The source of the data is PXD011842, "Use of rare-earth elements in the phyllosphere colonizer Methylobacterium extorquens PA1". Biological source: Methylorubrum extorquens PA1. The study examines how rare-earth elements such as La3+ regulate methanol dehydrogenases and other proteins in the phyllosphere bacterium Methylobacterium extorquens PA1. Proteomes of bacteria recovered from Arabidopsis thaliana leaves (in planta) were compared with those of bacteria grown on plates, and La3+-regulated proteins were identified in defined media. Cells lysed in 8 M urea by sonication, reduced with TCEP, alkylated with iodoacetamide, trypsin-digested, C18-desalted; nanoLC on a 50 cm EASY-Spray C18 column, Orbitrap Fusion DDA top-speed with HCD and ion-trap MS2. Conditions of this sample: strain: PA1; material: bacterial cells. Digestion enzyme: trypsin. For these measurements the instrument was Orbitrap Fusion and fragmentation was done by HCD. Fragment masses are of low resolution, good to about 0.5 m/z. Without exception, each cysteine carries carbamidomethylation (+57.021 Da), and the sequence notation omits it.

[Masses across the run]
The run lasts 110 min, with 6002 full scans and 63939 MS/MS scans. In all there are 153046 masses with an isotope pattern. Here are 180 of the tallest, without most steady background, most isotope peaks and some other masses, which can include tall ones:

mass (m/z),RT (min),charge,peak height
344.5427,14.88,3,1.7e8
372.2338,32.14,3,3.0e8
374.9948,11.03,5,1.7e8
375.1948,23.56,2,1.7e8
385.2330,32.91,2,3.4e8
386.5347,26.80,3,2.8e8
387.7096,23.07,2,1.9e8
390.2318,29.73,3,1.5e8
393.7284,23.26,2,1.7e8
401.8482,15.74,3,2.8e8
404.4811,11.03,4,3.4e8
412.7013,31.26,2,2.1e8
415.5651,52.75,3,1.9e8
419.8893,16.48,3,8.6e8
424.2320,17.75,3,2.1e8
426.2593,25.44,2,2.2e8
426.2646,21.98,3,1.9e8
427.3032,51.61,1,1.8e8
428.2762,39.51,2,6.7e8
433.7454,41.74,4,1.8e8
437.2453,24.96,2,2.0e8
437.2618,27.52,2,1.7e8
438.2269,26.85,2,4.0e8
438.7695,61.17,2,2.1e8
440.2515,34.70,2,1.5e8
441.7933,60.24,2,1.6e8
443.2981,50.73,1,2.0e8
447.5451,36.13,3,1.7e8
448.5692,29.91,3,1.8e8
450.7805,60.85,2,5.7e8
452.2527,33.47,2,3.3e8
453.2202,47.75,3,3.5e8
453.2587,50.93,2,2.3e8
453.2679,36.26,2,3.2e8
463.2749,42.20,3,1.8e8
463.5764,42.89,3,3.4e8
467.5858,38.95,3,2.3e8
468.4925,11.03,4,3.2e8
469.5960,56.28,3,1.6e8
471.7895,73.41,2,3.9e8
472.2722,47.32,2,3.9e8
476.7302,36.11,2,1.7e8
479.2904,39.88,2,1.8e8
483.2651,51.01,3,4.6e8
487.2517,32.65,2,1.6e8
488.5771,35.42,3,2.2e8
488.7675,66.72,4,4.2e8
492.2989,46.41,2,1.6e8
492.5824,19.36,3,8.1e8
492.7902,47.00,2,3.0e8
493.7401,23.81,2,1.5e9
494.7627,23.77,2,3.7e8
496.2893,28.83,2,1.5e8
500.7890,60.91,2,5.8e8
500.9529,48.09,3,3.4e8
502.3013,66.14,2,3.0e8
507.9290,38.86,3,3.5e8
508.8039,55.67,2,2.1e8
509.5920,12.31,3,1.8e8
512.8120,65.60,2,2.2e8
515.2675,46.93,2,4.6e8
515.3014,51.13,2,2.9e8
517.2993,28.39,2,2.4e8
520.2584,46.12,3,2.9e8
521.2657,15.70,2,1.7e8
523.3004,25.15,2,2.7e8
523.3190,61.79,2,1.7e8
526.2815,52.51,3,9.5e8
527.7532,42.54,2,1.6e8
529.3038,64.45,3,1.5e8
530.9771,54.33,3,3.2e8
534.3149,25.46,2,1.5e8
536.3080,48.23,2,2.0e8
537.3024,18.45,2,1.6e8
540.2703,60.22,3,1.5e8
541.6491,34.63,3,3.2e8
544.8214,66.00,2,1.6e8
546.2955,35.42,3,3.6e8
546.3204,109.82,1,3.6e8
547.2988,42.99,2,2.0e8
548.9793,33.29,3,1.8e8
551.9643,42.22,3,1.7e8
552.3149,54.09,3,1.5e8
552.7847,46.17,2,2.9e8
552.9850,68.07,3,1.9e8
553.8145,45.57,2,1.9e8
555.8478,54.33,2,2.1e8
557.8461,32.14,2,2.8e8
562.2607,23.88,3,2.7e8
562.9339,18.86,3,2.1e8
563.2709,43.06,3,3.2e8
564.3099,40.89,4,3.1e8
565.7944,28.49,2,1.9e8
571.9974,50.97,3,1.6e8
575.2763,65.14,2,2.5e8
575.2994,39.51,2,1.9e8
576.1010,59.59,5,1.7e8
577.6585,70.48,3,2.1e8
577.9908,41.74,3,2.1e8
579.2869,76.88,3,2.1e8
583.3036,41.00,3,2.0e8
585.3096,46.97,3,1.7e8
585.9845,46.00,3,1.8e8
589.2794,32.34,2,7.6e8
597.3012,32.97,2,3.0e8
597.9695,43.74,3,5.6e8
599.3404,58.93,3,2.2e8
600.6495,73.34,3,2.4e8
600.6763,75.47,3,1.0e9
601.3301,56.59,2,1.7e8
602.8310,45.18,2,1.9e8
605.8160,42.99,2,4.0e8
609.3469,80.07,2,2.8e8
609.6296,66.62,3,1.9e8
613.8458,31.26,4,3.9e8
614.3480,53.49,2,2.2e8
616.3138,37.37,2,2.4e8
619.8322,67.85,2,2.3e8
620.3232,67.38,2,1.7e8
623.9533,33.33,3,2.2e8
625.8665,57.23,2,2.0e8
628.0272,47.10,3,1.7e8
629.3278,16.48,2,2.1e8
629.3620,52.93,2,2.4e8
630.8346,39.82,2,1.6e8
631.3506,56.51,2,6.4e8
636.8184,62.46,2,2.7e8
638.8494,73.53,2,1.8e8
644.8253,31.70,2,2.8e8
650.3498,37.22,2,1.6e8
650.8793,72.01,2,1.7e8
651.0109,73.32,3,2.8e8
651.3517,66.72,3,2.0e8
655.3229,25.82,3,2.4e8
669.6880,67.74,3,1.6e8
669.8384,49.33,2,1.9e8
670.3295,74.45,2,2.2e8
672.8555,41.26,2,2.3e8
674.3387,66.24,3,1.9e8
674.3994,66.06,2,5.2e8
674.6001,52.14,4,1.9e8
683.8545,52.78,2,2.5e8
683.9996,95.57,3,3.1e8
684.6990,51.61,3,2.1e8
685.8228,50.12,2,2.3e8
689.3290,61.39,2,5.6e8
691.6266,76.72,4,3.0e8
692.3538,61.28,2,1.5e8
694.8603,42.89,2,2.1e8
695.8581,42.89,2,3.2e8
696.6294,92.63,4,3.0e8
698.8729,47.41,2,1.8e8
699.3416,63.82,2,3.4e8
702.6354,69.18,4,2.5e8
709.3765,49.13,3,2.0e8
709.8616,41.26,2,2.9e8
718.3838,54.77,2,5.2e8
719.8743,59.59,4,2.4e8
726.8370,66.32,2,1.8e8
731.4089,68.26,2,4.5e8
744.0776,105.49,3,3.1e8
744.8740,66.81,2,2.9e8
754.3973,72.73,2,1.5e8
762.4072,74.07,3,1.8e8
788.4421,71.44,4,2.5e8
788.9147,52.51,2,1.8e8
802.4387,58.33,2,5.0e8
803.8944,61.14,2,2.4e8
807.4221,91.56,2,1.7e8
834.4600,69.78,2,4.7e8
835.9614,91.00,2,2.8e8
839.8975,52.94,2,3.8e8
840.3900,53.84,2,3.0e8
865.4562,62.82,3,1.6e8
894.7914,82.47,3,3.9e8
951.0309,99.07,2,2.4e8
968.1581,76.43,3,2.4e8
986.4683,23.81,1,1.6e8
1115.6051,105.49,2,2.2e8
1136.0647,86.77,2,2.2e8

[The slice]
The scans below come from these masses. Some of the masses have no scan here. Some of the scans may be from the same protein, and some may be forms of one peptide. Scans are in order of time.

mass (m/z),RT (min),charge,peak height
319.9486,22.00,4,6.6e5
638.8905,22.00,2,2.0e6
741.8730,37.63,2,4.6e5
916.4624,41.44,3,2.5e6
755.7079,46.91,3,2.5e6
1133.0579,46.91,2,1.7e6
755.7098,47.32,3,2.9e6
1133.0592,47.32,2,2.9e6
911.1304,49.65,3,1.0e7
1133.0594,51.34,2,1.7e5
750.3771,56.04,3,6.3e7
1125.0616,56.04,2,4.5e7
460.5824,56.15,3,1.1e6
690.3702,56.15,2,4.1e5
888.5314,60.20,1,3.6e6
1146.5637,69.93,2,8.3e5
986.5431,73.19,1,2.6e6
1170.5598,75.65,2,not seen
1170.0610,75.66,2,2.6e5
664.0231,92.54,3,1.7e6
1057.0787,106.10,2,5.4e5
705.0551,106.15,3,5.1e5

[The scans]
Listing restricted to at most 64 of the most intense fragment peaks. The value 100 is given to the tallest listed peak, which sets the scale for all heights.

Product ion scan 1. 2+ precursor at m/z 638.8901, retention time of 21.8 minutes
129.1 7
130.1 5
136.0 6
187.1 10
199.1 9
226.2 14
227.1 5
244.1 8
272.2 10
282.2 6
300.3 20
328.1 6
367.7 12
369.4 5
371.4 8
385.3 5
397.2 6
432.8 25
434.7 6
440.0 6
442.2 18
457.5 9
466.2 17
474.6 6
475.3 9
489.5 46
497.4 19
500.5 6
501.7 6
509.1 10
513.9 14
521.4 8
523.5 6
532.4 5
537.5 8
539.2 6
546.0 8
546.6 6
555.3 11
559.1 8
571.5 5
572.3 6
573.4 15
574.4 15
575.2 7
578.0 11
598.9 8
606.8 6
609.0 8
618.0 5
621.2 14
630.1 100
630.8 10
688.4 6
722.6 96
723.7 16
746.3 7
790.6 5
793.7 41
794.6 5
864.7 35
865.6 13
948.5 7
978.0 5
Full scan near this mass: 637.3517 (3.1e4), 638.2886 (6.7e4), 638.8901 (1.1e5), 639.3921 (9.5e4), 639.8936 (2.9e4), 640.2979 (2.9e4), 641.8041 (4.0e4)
Annotation: 187.1 = b2, 272.2 = y2 or a3, 282.2 = b3-H2O, 300.3 = b3, 385.3 = a4, 432.8 = y8++, 466.2 = b5-H2O, 489.5 = y9++, 497.4 = y4, 546.0 = y10++, 555.3 = b6, 574.4 = y11++, 630.1 = parent-H2O++, 722.6 = y6, 723.7 = y6 13C, 793.7 = y7, 794.6 = y7 13C, 864.7 = y8, 865.6 = y8 13C
Peptide matches:
1. EGLIAAPKPKPR, firm, 99%
Protein: Small ribosomal subunit protein bS21 (rpsU, B7KZU0, Methylorubrum extorquens)

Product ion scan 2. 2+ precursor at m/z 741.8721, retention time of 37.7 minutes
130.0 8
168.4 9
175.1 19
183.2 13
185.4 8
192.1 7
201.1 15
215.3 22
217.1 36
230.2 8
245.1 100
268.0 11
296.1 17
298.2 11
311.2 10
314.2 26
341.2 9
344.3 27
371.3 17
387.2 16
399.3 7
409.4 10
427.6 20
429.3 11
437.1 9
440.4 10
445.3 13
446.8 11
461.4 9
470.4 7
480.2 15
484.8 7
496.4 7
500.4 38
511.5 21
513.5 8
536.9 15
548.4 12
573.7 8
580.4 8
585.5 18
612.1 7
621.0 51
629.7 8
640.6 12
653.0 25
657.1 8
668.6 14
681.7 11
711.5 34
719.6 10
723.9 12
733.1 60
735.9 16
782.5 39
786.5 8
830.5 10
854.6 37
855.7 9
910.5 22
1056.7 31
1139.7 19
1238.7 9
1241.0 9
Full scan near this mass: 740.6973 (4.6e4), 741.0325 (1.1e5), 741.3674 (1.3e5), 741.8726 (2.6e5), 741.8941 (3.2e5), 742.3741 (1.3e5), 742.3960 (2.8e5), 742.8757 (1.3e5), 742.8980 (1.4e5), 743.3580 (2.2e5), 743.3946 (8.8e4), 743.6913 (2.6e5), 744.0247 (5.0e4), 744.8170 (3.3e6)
Annotation: 175.1 = y1, 217.1 = a2, 245.1 = b2, 344.3 = b3, 445.3 = b4, 461.4 = y4, 548.4 = y5, 711.5 = y6, 733.1 = parent-H2O++, 782.5 = y7, 910.5 = y8, 1139.7 = y10, 1238.7 = y11
Peptide matches:
1. MIVTQQAYSANTR, firm, 99%
Protein: Flagellar hook protein FlgE (KEC54_04765, A0AAX3WHF2, Methylorubrum extorquens)

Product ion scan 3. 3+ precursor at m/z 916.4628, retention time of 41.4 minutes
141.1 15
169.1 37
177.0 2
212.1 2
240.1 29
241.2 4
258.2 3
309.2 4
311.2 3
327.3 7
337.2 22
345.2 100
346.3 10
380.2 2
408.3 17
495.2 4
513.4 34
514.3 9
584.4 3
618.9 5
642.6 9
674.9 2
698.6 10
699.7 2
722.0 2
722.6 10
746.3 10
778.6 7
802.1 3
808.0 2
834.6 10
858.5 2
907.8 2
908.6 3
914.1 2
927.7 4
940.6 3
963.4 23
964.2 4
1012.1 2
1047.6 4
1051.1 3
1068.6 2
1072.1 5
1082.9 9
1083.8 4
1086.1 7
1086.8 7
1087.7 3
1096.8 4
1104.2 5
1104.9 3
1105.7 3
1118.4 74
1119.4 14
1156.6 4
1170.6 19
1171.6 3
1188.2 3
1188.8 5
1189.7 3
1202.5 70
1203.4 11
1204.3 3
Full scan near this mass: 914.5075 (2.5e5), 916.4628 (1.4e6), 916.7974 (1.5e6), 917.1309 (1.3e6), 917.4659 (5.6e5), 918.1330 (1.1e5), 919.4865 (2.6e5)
Annotation: 141.1 = b2-H2O, 177.0 = y2, 212.1 = b3-H2O, 309.2 = b4-H2O, 345.2 = y4, 513.4 = y6, 514.3 = y6 13C, 584.4 = y7, 642.6 = b19+++, 698.6 = b21+++, 927.7 = b18++, 940.6 = b9, 963.4 = b19++, 1082.9 = b22++, 1118.4 = b23++, 1202.5 = b25++
Peptide matches:
1. TGAPRRPGM[+15.9949]PSFSQQPAAAPAAAPAPAAS, good, 90%
Protein: Small ribosomal subunit protein bS21 (rpsU, B7KZU0, Methylorubrum extorquens)

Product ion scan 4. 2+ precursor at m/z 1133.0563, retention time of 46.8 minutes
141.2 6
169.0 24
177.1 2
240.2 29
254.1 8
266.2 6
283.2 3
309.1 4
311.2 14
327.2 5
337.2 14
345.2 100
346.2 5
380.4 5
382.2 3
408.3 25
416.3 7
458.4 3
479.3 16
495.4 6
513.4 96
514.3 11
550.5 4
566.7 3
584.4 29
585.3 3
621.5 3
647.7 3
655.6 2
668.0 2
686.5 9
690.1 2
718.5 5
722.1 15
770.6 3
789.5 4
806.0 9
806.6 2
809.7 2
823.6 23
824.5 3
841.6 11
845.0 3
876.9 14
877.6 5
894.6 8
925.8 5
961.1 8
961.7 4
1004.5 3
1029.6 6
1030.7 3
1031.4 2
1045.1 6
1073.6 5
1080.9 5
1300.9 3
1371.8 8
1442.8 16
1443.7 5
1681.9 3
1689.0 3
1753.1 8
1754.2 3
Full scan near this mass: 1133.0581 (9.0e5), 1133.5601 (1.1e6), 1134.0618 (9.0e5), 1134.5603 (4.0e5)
Relative to scan 3, this peptide measures about 482.27 Da lighter. The peaks in common include that scan's y2, y4, y6 and y7. Moved by the same mass, divided by the ion's charge: that scan's b9 to 458.4 (b4 here), b18++ to 686.5 (b13++ here), b19++ to 722.1 (b14++ here), b22++ to 841.6 (b17++ here).
Annotation: 177.1 = y2, 254.1 = b2, 283.2 = a3, 311.2 = b3, 327.2 = y4-H2O, 345.2 = y4, 416.3 = y5, 458.4 = b4, 495.4 = y6-H2O, 513.4 = y6, 514.3 = y6 13C, 584.4 = y7, 585.3 = y7 13C, 655.6 = y8, 686.5 = b13++, 722.1 = b14++, 789.5 = b7, 806.0 = b16++, 823.6 = y10, 824.5 = y10 13C, 841.6 = b17++, 894.6 = y11, 1004.5 = b9, 1300.9 = b12, 1371.8 = b13, 1442.8 = b14, 1443.7 = b14 13C, 1681.9 = b17, 1753.1 = b18, 1754.2 = b18 13C
Peptide matches:
1. RPGM[+15.9949]PSFSQQPAAAPAAAPAPAAS, firm, 99%
Protein: Small ribosomal subunit protein bS21 (rpsU, B7KZU0, Methylorubrum extorquens)

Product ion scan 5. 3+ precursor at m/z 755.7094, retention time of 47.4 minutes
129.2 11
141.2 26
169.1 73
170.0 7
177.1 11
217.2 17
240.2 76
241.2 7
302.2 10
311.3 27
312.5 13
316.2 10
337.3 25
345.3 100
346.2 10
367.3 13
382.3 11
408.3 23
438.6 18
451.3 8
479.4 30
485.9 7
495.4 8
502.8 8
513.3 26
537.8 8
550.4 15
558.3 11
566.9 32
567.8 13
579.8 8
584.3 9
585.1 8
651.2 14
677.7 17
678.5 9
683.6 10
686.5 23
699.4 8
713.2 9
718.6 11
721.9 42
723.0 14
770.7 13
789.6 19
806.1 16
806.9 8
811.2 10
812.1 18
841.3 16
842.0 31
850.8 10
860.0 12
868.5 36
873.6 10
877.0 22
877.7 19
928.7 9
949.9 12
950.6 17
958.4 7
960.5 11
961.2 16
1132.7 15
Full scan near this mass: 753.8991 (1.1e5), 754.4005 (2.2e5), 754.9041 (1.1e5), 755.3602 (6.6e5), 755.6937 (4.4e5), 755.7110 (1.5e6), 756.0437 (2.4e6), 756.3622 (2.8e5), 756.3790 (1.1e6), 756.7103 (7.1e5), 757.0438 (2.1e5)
Same neutral mass as scan 4, at another charge. Recurring here: that scan's b13++, b14++, b16++, b17++, y2, y4, y6 and y7.
Annotation: 129.2 = a1, 177.1 = y2, 311.3 = b3, 345.3 = y4, 502.8 = b9++, 513.3 = y6, 566.9 = b10++, 584.3 = y7, 651.2 = b12++, 686.5 = b13++, 721.9 = b14++, 770.7 = b15++, 789.6 = b7, 806.1 = b16++, 841.3 = b17++, 877.0 = b18++, 961.2 = b20++, 1132.7 = b10
Peptide matches:
1. RPGM[+15.9949]PSFSQQPAAAPAAAPAPAAS, firm, 98%
Protein: Small ribosomal subunit protein bS21 (rpsU, B7KZU0, Methylorubrum extorquens)

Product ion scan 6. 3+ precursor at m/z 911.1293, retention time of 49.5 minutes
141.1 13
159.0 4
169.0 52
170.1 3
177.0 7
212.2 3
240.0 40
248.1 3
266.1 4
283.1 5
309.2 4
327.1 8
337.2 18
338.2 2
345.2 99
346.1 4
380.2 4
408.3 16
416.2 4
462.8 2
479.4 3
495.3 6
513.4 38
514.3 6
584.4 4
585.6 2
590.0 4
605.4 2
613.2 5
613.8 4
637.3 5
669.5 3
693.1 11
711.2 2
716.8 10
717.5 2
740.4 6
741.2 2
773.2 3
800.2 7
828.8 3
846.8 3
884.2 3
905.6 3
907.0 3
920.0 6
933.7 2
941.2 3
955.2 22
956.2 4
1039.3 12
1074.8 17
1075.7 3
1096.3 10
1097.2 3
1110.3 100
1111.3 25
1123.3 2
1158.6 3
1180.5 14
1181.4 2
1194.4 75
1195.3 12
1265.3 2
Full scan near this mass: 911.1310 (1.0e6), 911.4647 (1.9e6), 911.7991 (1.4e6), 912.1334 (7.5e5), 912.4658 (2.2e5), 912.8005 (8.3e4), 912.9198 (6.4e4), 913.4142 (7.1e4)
Compared with scan 3, the neutral mass is about 16.00 Da lighter. The peaks in common include scan 3's y2, y4, y6 and y7. Shifted by that mass, divided by the ion's charge: scan 3's b19++ to 955.2, b21+++ to 693.1, b22++ to 1074.8, b23++ to 1110.3, b25++ to 1194.4.
Annotation: 141.1 = b2-H2O, 177.0 = y2, 212.2 = b3-H2O, 248.1 = y3, 309.2 = b4-H2O, 327.1 = b4, 345.2 = y4, 416.2 = y5, 495.3 = y6-H2O, 513.4 = y6, 514.3 = y6 13C, 584.4 = y7, 585.6 = y7 13C, 693.1 = b21+++, 716.8 = b22+++, 800.2 = b15++, 884.2 = b17++, 955.2 = b19++, 1039.3 = b21++, 1074.8 = b22++, 1110.3 = b23++, 1158.6 = b24++, 1194.4 = b25++
Peptide matches:
1. TGAPRRPGMPSFSQQPAAAPAAAPAPAAS, good, 90%
Protein: Small ribosomal subunit protein bS21 (rpsU, B7KZU0, Methylorubrum extorquens)

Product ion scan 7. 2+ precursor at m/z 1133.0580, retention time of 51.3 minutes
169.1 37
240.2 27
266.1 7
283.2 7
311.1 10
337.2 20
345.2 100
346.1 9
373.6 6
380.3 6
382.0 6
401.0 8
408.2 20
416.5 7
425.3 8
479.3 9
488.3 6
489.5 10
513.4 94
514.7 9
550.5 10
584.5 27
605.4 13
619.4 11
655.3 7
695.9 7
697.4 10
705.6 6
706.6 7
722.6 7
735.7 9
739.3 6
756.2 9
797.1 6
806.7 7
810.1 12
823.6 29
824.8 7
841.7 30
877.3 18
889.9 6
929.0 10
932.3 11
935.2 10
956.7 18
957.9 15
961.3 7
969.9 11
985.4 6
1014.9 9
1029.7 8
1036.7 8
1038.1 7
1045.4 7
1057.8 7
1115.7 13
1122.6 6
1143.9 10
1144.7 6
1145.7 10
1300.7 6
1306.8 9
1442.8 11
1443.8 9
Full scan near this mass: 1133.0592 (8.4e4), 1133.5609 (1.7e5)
The same precursor as scan 4, but 4 min later. The peaks in common include that scan's b12, b14, b17++, y4, y5, y6, y7 and y10.
Annotation: 283.2 = a3, 345.2 = y4, 416.5 = y5, 513.4 = y6, 584.5 = y7, 823.6 = y10, 841.7 = b17++, 877.3 = b18++, 1036.7 = y13, 1115.7 = b10-NH3 or y14-H2O, 1300.7 = b12, 1442.8 = b14, 1443.8 = b14 13C
Peptide matches:
1. RPGM[+15.9949]PSFSQQPAAAPAAAPAPAAS, good, 90%
Protein: Small ribosomal subunit protein bS21 (rpsU, B7KZU0, Methylorubrum extorquens)

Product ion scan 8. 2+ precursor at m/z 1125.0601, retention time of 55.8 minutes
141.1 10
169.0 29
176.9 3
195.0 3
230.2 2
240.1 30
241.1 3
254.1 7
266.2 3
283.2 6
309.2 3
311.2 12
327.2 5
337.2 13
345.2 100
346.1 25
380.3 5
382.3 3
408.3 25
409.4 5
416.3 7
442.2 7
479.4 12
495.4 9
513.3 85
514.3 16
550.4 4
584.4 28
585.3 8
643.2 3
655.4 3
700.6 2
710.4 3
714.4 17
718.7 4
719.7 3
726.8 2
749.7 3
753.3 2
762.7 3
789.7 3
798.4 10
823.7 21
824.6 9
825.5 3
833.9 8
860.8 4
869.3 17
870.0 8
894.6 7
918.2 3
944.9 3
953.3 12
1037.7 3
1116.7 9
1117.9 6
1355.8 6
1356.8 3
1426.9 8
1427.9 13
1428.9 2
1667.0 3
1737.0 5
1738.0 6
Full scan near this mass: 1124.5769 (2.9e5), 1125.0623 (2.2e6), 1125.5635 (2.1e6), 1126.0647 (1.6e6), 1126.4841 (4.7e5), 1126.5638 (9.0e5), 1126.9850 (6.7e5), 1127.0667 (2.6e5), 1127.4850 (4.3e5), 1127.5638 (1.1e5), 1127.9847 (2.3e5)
Relative to scan 4, the neutral mass is about 15.99 Da lighter. Shared peaks include scan 4's b3, y4, y5, y6, y7, y8, y10 and y11. Shifted by that mass, divided by the ion's charge: that scan's b4 to 442.2, b13 to 1355.8, b14 to 1426.9, b16++ to 798.4, b17++ to 833.9.
Annotation: 230.2 = y3-H2O, 254.1 = b2, 283.2 = a3, 311.2 = b3, 327.2 = y4-H2O, 345.2 = y4, 416.3 = y5, 442.2 = b4, 495.4 = y6-H2O, 513.3 = y6, 514.3 = y6 13C, 584.4 = y7, 585.3 = y7 13C, 655.4 = y8, 798.4 = b16++, 823.7 = y10, 824.6 = y10 13C, 833.9 = b17++, 869.3 = b18++, 894.6 = y11, 953.3 = b20++, 1116.7 = b10, 1355.8 = b13, 1356.8 = b13 13C, 1426.9 = b14, 1737.0 = b18, 1738.0 = b18 13C
Peptide matches:
1. RPGMPSFSQQPAAAPAAAPAPAAS, firm, 99%
Protein: Small ribosomal subunit protein bS21 (rpsU, B7KZU0, Methylorubrum extorquens)

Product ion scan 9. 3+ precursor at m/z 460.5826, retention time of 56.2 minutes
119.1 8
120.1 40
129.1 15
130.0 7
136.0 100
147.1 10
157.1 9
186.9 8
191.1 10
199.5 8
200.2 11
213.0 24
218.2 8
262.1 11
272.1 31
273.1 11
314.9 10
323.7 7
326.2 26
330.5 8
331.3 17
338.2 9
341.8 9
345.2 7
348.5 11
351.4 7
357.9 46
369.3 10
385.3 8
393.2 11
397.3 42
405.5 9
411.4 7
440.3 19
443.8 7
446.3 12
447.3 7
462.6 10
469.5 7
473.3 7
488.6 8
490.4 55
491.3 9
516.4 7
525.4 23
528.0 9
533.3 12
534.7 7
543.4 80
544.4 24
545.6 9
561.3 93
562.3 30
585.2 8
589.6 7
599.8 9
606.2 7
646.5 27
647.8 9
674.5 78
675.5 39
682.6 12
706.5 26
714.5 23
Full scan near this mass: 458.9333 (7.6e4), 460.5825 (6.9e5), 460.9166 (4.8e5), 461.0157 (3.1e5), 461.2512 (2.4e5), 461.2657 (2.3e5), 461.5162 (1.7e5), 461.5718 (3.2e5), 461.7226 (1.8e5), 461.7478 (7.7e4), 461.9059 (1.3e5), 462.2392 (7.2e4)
Annotation: 120.1 = Imm-F, 147.1 = y1, 200.2 = a2 or y2-H2O, 218.2 = y2, 331.3 = y3, 446.3 = y4, 473.3 = b4-NH3, 490.4 = b4, 491.3 = b4 13C, 516.4 = b9-H2O++, 525.4 = b9++ or y5-H2O, 543.4 = y5, 544.4 = y5 13C, 561.3 = b5, 562.3 = b5 13C, 674.5 = b6, 675.5 = b6 13C, 706.5 = y6
Peptide matches:
1. ARFDAIYPDLAK, firm, 99%
Protein: Putative acyl-CoA thioesterase (TesA-like) (TK0001_1483, A0A2N9AL51, Methylorubrum extorquens)

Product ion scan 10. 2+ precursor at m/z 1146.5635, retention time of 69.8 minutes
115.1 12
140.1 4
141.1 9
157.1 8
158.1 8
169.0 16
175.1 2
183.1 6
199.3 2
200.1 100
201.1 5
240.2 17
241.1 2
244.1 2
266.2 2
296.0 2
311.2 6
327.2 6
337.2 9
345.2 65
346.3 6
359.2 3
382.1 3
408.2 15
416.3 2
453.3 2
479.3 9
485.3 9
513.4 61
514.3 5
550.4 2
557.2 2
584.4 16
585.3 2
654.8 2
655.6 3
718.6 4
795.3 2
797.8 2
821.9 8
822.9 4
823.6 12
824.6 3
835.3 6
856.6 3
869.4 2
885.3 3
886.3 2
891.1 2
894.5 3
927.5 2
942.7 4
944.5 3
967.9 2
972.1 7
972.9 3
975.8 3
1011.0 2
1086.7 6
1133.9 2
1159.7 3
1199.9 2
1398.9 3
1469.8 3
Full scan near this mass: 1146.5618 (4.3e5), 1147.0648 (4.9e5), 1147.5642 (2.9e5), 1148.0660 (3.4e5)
Annotation: 200.1 = b1, 327.2 = y4-H2O, 337.2 = b3-NH3, 345.2 = y4, 416.3 = y5, 485.3 = b4, 513.4 = y6, 514.3 = y6 13C, 584.4 = y7, 585.3 = y7 13C, 823.6 = y10, 824.6 = y10 13C, 894.5 = y11, 1159.7 = b10, 1469.8 = b14
Peptide matches:
1. [+43.0058]-RPGMPSFSQQPAAAPAAAPAPAAS, tentative, 40%
Protein: Small ribosomal subunit protein bS21 (rpsU, B7KZU0, Methylorubrum extorquens), if the peptide is right

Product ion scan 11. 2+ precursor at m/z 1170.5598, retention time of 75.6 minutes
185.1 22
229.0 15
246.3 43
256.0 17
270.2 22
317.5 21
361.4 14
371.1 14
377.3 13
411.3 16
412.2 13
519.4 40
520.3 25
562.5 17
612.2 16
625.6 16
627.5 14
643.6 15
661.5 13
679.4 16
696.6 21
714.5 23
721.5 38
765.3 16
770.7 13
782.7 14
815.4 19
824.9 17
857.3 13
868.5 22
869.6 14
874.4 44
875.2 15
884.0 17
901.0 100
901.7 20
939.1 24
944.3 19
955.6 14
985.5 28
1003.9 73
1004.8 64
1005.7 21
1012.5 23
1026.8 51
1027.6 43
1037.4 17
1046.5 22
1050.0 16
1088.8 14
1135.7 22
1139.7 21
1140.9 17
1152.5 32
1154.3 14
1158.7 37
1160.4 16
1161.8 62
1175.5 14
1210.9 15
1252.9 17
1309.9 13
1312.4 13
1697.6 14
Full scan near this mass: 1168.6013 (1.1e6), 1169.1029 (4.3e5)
Annotation: 246.3 = y2, 361.4 = y3, 519.4 = y5, 643.6 = b7, 714.5 = b8, 721.5 = y7, 868.5 = y8, 869.6 = y8 13C, 1139.7 = y11, 1309.9 = y13
Peptide matches:
1. SPATTNAASTQGLLSAFSDGTDAR with an M+1 precursor, firm, 98%
Protein: Flagellar hook protein FlgE (KEC54_04765, A0AAX3WHF2, Methylorubrum extorquens)

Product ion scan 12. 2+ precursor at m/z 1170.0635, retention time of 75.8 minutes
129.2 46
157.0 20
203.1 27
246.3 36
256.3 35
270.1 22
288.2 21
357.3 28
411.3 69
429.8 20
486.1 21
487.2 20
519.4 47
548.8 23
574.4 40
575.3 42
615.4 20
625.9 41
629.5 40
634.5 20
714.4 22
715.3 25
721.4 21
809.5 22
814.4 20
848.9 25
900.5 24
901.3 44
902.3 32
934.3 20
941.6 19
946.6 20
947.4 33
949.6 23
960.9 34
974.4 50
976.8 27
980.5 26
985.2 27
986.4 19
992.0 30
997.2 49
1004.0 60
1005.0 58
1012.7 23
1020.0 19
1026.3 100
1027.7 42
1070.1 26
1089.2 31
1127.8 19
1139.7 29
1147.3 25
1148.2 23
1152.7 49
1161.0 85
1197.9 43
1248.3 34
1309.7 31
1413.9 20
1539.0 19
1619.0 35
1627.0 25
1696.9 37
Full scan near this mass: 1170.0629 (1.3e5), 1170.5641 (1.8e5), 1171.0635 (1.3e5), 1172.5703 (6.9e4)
Annotation: 246.3 = y2, 256.3 = b3, 357.3 = b4, 519.4 = y5, 615.4 = a7, 634.5 = y6, 714.4 = b8, 721.4 = y7, 848.9 = y17++, 941.6 = y19++, 992.0 = y20++, 1139.7 = y11, 1161.0 = parent-H2O++, 1309.7 = y13, 1539.0 = y15, 1619.0 = b17, 1696.9 = y17
Peptide matches:
1. SPATTNAASTQGLLSAFSDGTDAR, firm, 99%
Protein: Flagellar hook protein FlgE (KEC54_04765, A0AAX3WHF2, Methylorubrum extorquens)

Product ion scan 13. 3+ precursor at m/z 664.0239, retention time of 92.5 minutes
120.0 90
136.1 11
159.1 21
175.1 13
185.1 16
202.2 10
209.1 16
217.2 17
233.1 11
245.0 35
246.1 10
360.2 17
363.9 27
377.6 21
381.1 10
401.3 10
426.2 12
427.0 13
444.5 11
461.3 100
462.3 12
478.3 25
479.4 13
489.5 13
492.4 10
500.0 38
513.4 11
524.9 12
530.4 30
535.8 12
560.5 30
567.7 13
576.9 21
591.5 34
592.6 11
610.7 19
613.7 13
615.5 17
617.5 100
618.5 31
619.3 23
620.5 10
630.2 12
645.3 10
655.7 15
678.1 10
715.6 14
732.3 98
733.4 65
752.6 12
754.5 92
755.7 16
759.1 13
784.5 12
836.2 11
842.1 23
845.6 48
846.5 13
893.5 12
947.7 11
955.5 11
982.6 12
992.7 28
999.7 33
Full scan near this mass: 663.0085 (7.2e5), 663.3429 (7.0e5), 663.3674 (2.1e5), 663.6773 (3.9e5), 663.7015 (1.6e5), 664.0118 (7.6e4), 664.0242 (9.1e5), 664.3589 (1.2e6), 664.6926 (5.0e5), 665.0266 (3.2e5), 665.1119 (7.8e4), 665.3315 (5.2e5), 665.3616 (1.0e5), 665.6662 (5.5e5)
Annotation: 120.0 = Imm-F, 136.1 = Imm-Y, 175.1 = y1, 209.1 = b2, 360.2 = y3, 461.3 = y4, 462.3 = y4 13C, 478.3 = b5, 500.0 = b9++, 560.5 = y5, 591.5 = b6, 592.6 = b6 13C, 617.5 = y6, 618.5 = y6 13C, 630.2 = b11++, 732.3 = y7, 754.5 = b7, 755.7 = b7 13C, 845.6 = y8, 846.5 = y8 13C, 992.7 = y9
Peptide matches:
1. AHGLVLYPFFLDGVTGQR, firm, 99%
Protein: Putative acyl-CoA thioesterase (TesA-like) (TK0001_1483, A0A2N9AL51, Methylorubrum extorquens)

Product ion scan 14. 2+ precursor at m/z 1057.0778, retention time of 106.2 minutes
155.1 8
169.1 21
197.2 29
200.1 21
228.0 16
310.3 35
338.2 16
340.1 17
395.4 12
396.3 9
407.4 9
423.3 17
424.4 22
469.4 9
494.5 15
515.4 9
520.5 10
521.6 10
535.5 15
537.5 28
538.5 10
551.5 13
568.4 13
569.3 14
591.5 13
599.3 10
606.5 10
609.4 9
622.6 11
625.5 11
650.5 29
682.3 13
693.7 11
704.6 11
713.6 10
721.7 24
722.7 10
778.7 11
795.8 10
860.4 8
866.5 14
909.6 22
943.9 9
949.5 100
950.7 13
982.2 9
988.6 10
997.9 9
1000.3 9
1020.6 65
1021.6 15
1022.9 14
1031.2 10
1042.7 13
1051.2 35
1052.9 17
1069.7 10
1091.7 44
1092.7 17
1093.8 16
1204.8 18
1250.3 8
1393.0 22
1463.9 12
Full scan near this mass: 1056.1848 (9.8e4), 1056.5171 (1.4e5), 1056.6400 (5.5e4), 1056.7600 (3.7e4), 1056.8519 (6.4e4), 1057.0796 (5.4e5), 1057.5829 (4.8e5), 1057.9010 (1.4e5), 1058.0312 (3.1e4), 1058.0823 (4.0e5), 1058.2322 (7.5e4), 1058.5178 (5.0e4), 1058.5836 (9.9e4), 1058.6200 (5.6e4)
Annotation: 338.2 = y2, 407.4 = b4-NH3, 424.4 = b4, 520.5 = b5-NH3, 537.5 = b5, 538.5 = b5 13C, 568.4 = y4, 622.6 = a6, 625.5 = y5, 650.5 = b6, 704.6 = b7-NH3, 778.7 = b8, 909.6 = b9, 949.5 = y8, 950.7 = y8 13C, 1000.3 = y19++, 1020.6 = y9, 1021.6 = y9 13C, 1091.7 = y10, 1092.7 = y10 13C, 1204.8 = y11, 1463.9 = y14
Peptide matches:
1. NIPVLLAGMLAAPNLGTEYR, firm, 99%
Protein: Putative acyl-CoA thioesterase (TesA-like) (TK0001_1483, A0A2N9AL51, Methylorubrum extorquens)

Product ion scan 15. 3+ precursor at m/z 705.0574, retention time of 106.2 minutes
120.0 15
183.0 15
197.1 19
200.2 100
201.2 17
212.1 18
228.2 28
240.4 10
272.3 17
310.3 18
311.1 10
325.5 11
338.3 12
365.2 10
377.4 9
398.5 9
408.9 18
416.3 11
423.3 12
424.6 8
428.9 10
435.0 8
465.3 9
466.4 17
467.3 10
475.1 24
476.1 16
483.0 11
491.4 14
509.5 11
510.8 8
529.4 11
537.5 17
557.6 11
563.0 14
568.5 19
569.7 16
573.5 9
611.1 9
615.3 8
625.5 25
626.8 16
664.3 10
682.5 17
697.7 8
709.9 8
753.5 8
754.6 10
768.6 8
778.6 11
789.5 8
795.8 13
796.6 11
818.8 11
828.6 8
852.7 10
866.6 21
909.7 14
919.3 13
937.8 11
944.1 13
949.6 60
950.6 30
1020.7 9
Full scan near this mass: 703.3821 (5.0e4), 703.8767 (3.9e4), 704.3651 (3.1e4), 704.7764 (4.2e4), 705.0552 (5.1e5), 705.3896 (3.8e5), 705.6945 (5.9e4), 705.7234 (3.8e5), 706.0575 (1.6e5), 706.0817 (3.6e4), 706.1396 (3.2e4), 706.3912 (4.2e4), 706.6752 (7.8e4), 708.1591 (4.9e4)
The same neutral mass as scan 14, in a different charge state and at about the same time. Recurring here: that scan's b5, b8, b9, y2, y4, y5, y8 and y9.
Annotation: 200.2 = a2, 228.2 = b2, 325.5 = b3, 338.3 = y2, 424.6 = b4, 537.5 = b5, 568.5 = y4, 625.5 = y5, 778.6 = b8, 852.7 = y7, 909.7 = b9, 949.6 = y8, 950.6 = y8 13C, 1020.7 = y9
Peptide matches:
1. NIPVLLAGMLAAPNLGTEYR, firm, 99%
Protein: Putative acyl-CoA thioesterase (TesA-like) (TK0001_1483, A0A2N9AL51, Methylorubrum extorquens)

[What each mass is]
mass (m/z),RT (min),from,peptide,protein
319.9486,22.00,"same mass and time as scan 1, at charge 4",EGLIAAPKPKPR,rpsU
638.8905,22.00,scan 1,EGLIAAPKPKPR,rpsU
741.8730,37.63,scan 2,MIVTQQAYSANTR,Flagellar hook protein FlgE (A0AAX3WHF2)
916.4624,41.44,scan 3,TGAPRRPGM[+15.9949]PSFSQQPAAAPAAAPAPAAS,rpsU
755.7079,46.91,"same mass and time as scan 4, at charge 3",RPGM[+15.9949]PSFSQQPAAAPAAAPAPAAS,rpsU
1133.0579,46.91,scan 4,RPGM[+15.9949]PSFSQQPAAAPAAAPAPAAS,rpsU
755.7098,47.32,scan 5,RPGM[+15.9949]PSFSQQPAAAPAAAPAPAAS,rpsU
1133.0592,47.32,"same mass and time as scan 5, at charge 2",RPGM[+15.9949]PSFSQQPAAAPAAAPAPAAS,rpsU
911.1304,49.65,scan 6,TGAPRRPGMPSFSQQPAAAPAAAPAPAAS,rpsU
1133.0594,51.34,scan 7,RPGM[+15.9949]PSFSQQPAAAPAAAPAPAAS,rpsU
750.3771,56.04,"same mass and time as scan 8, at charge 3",RPGMPSFSQQPAAAPAAAPAPAAS,rpsU
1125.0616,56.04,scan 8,RPGMPSFSQQPAAAPAAAPAPAAS,rpsU
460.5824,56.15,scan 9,ARFDAIYPDLAK,Putative acyl-CoA thioesterase (TesA-like) (A0A2N9AL51)
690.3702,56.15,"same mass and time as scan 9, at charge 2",ARFDAIYPDLAK,Putative acyl-CoA thioesterase (TesA-like) (A0A2N9AL51)
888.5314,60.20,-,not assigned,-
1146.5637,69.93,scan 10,[+43.0058]-RPGMPSFSQQPAAAPAAAPAPAAS (only a guess),"rpsU, if the peptide is right"
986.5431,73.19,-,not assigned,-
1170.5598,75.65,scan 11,SPATTNAASTQGLLSAFSDGTDAR with an M+1 precursor,Flagellar hook protein FlgE (A0AAX3WHF2)
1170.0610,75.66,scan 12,SPATTNAASTQGLLSAFSDGTDAR,Flagellar hook protein FlgE (A0AAX3WHF2)
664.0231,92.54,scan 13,AHGLVLYPFFLDGVTGQR,Putative acyl-CoA thioesterase (TesA-like) (A0A2N9AL51)
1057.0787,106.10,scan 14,NIPVLLAGMLAAPNLGTEYR,Putative acyl-CoA thioesterase (TesA-like) (A0A2N9AL51)
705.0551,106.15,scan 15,NIPVLLAGMLAAPNLGTEYR,Putative acyl-CoA thioesterase (TesA-like) (A0A2N9AL51)

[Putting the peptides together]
- Scans 1, 3, 4, 5, 6, 7 and 8: 3 peptides of Small ribosomal subunit protein bS21 (rpsU, B7KZU0, Methylorubrum extorquens). These scans cover residues 65-105 of its 105 residues. Scan 10 may belong here too.
- Scans 2, 11 and 12: 2 peptides of Flagellar hook protein FlgE (KEC54_04765, A0AAX3WHF2, Methylorubrum extorquens). These scans cover residues 176-199 and 431-443 of its 460 residues.
- Scans 9, 13, 14 and 15: 3 peptides of Putative acyl-CoA thioesterase (TesA-like) (TK0001_1483, A0A2N9AL51, Methylorubrum extorquens). These scans cover residues 126-175 of its 216 residues.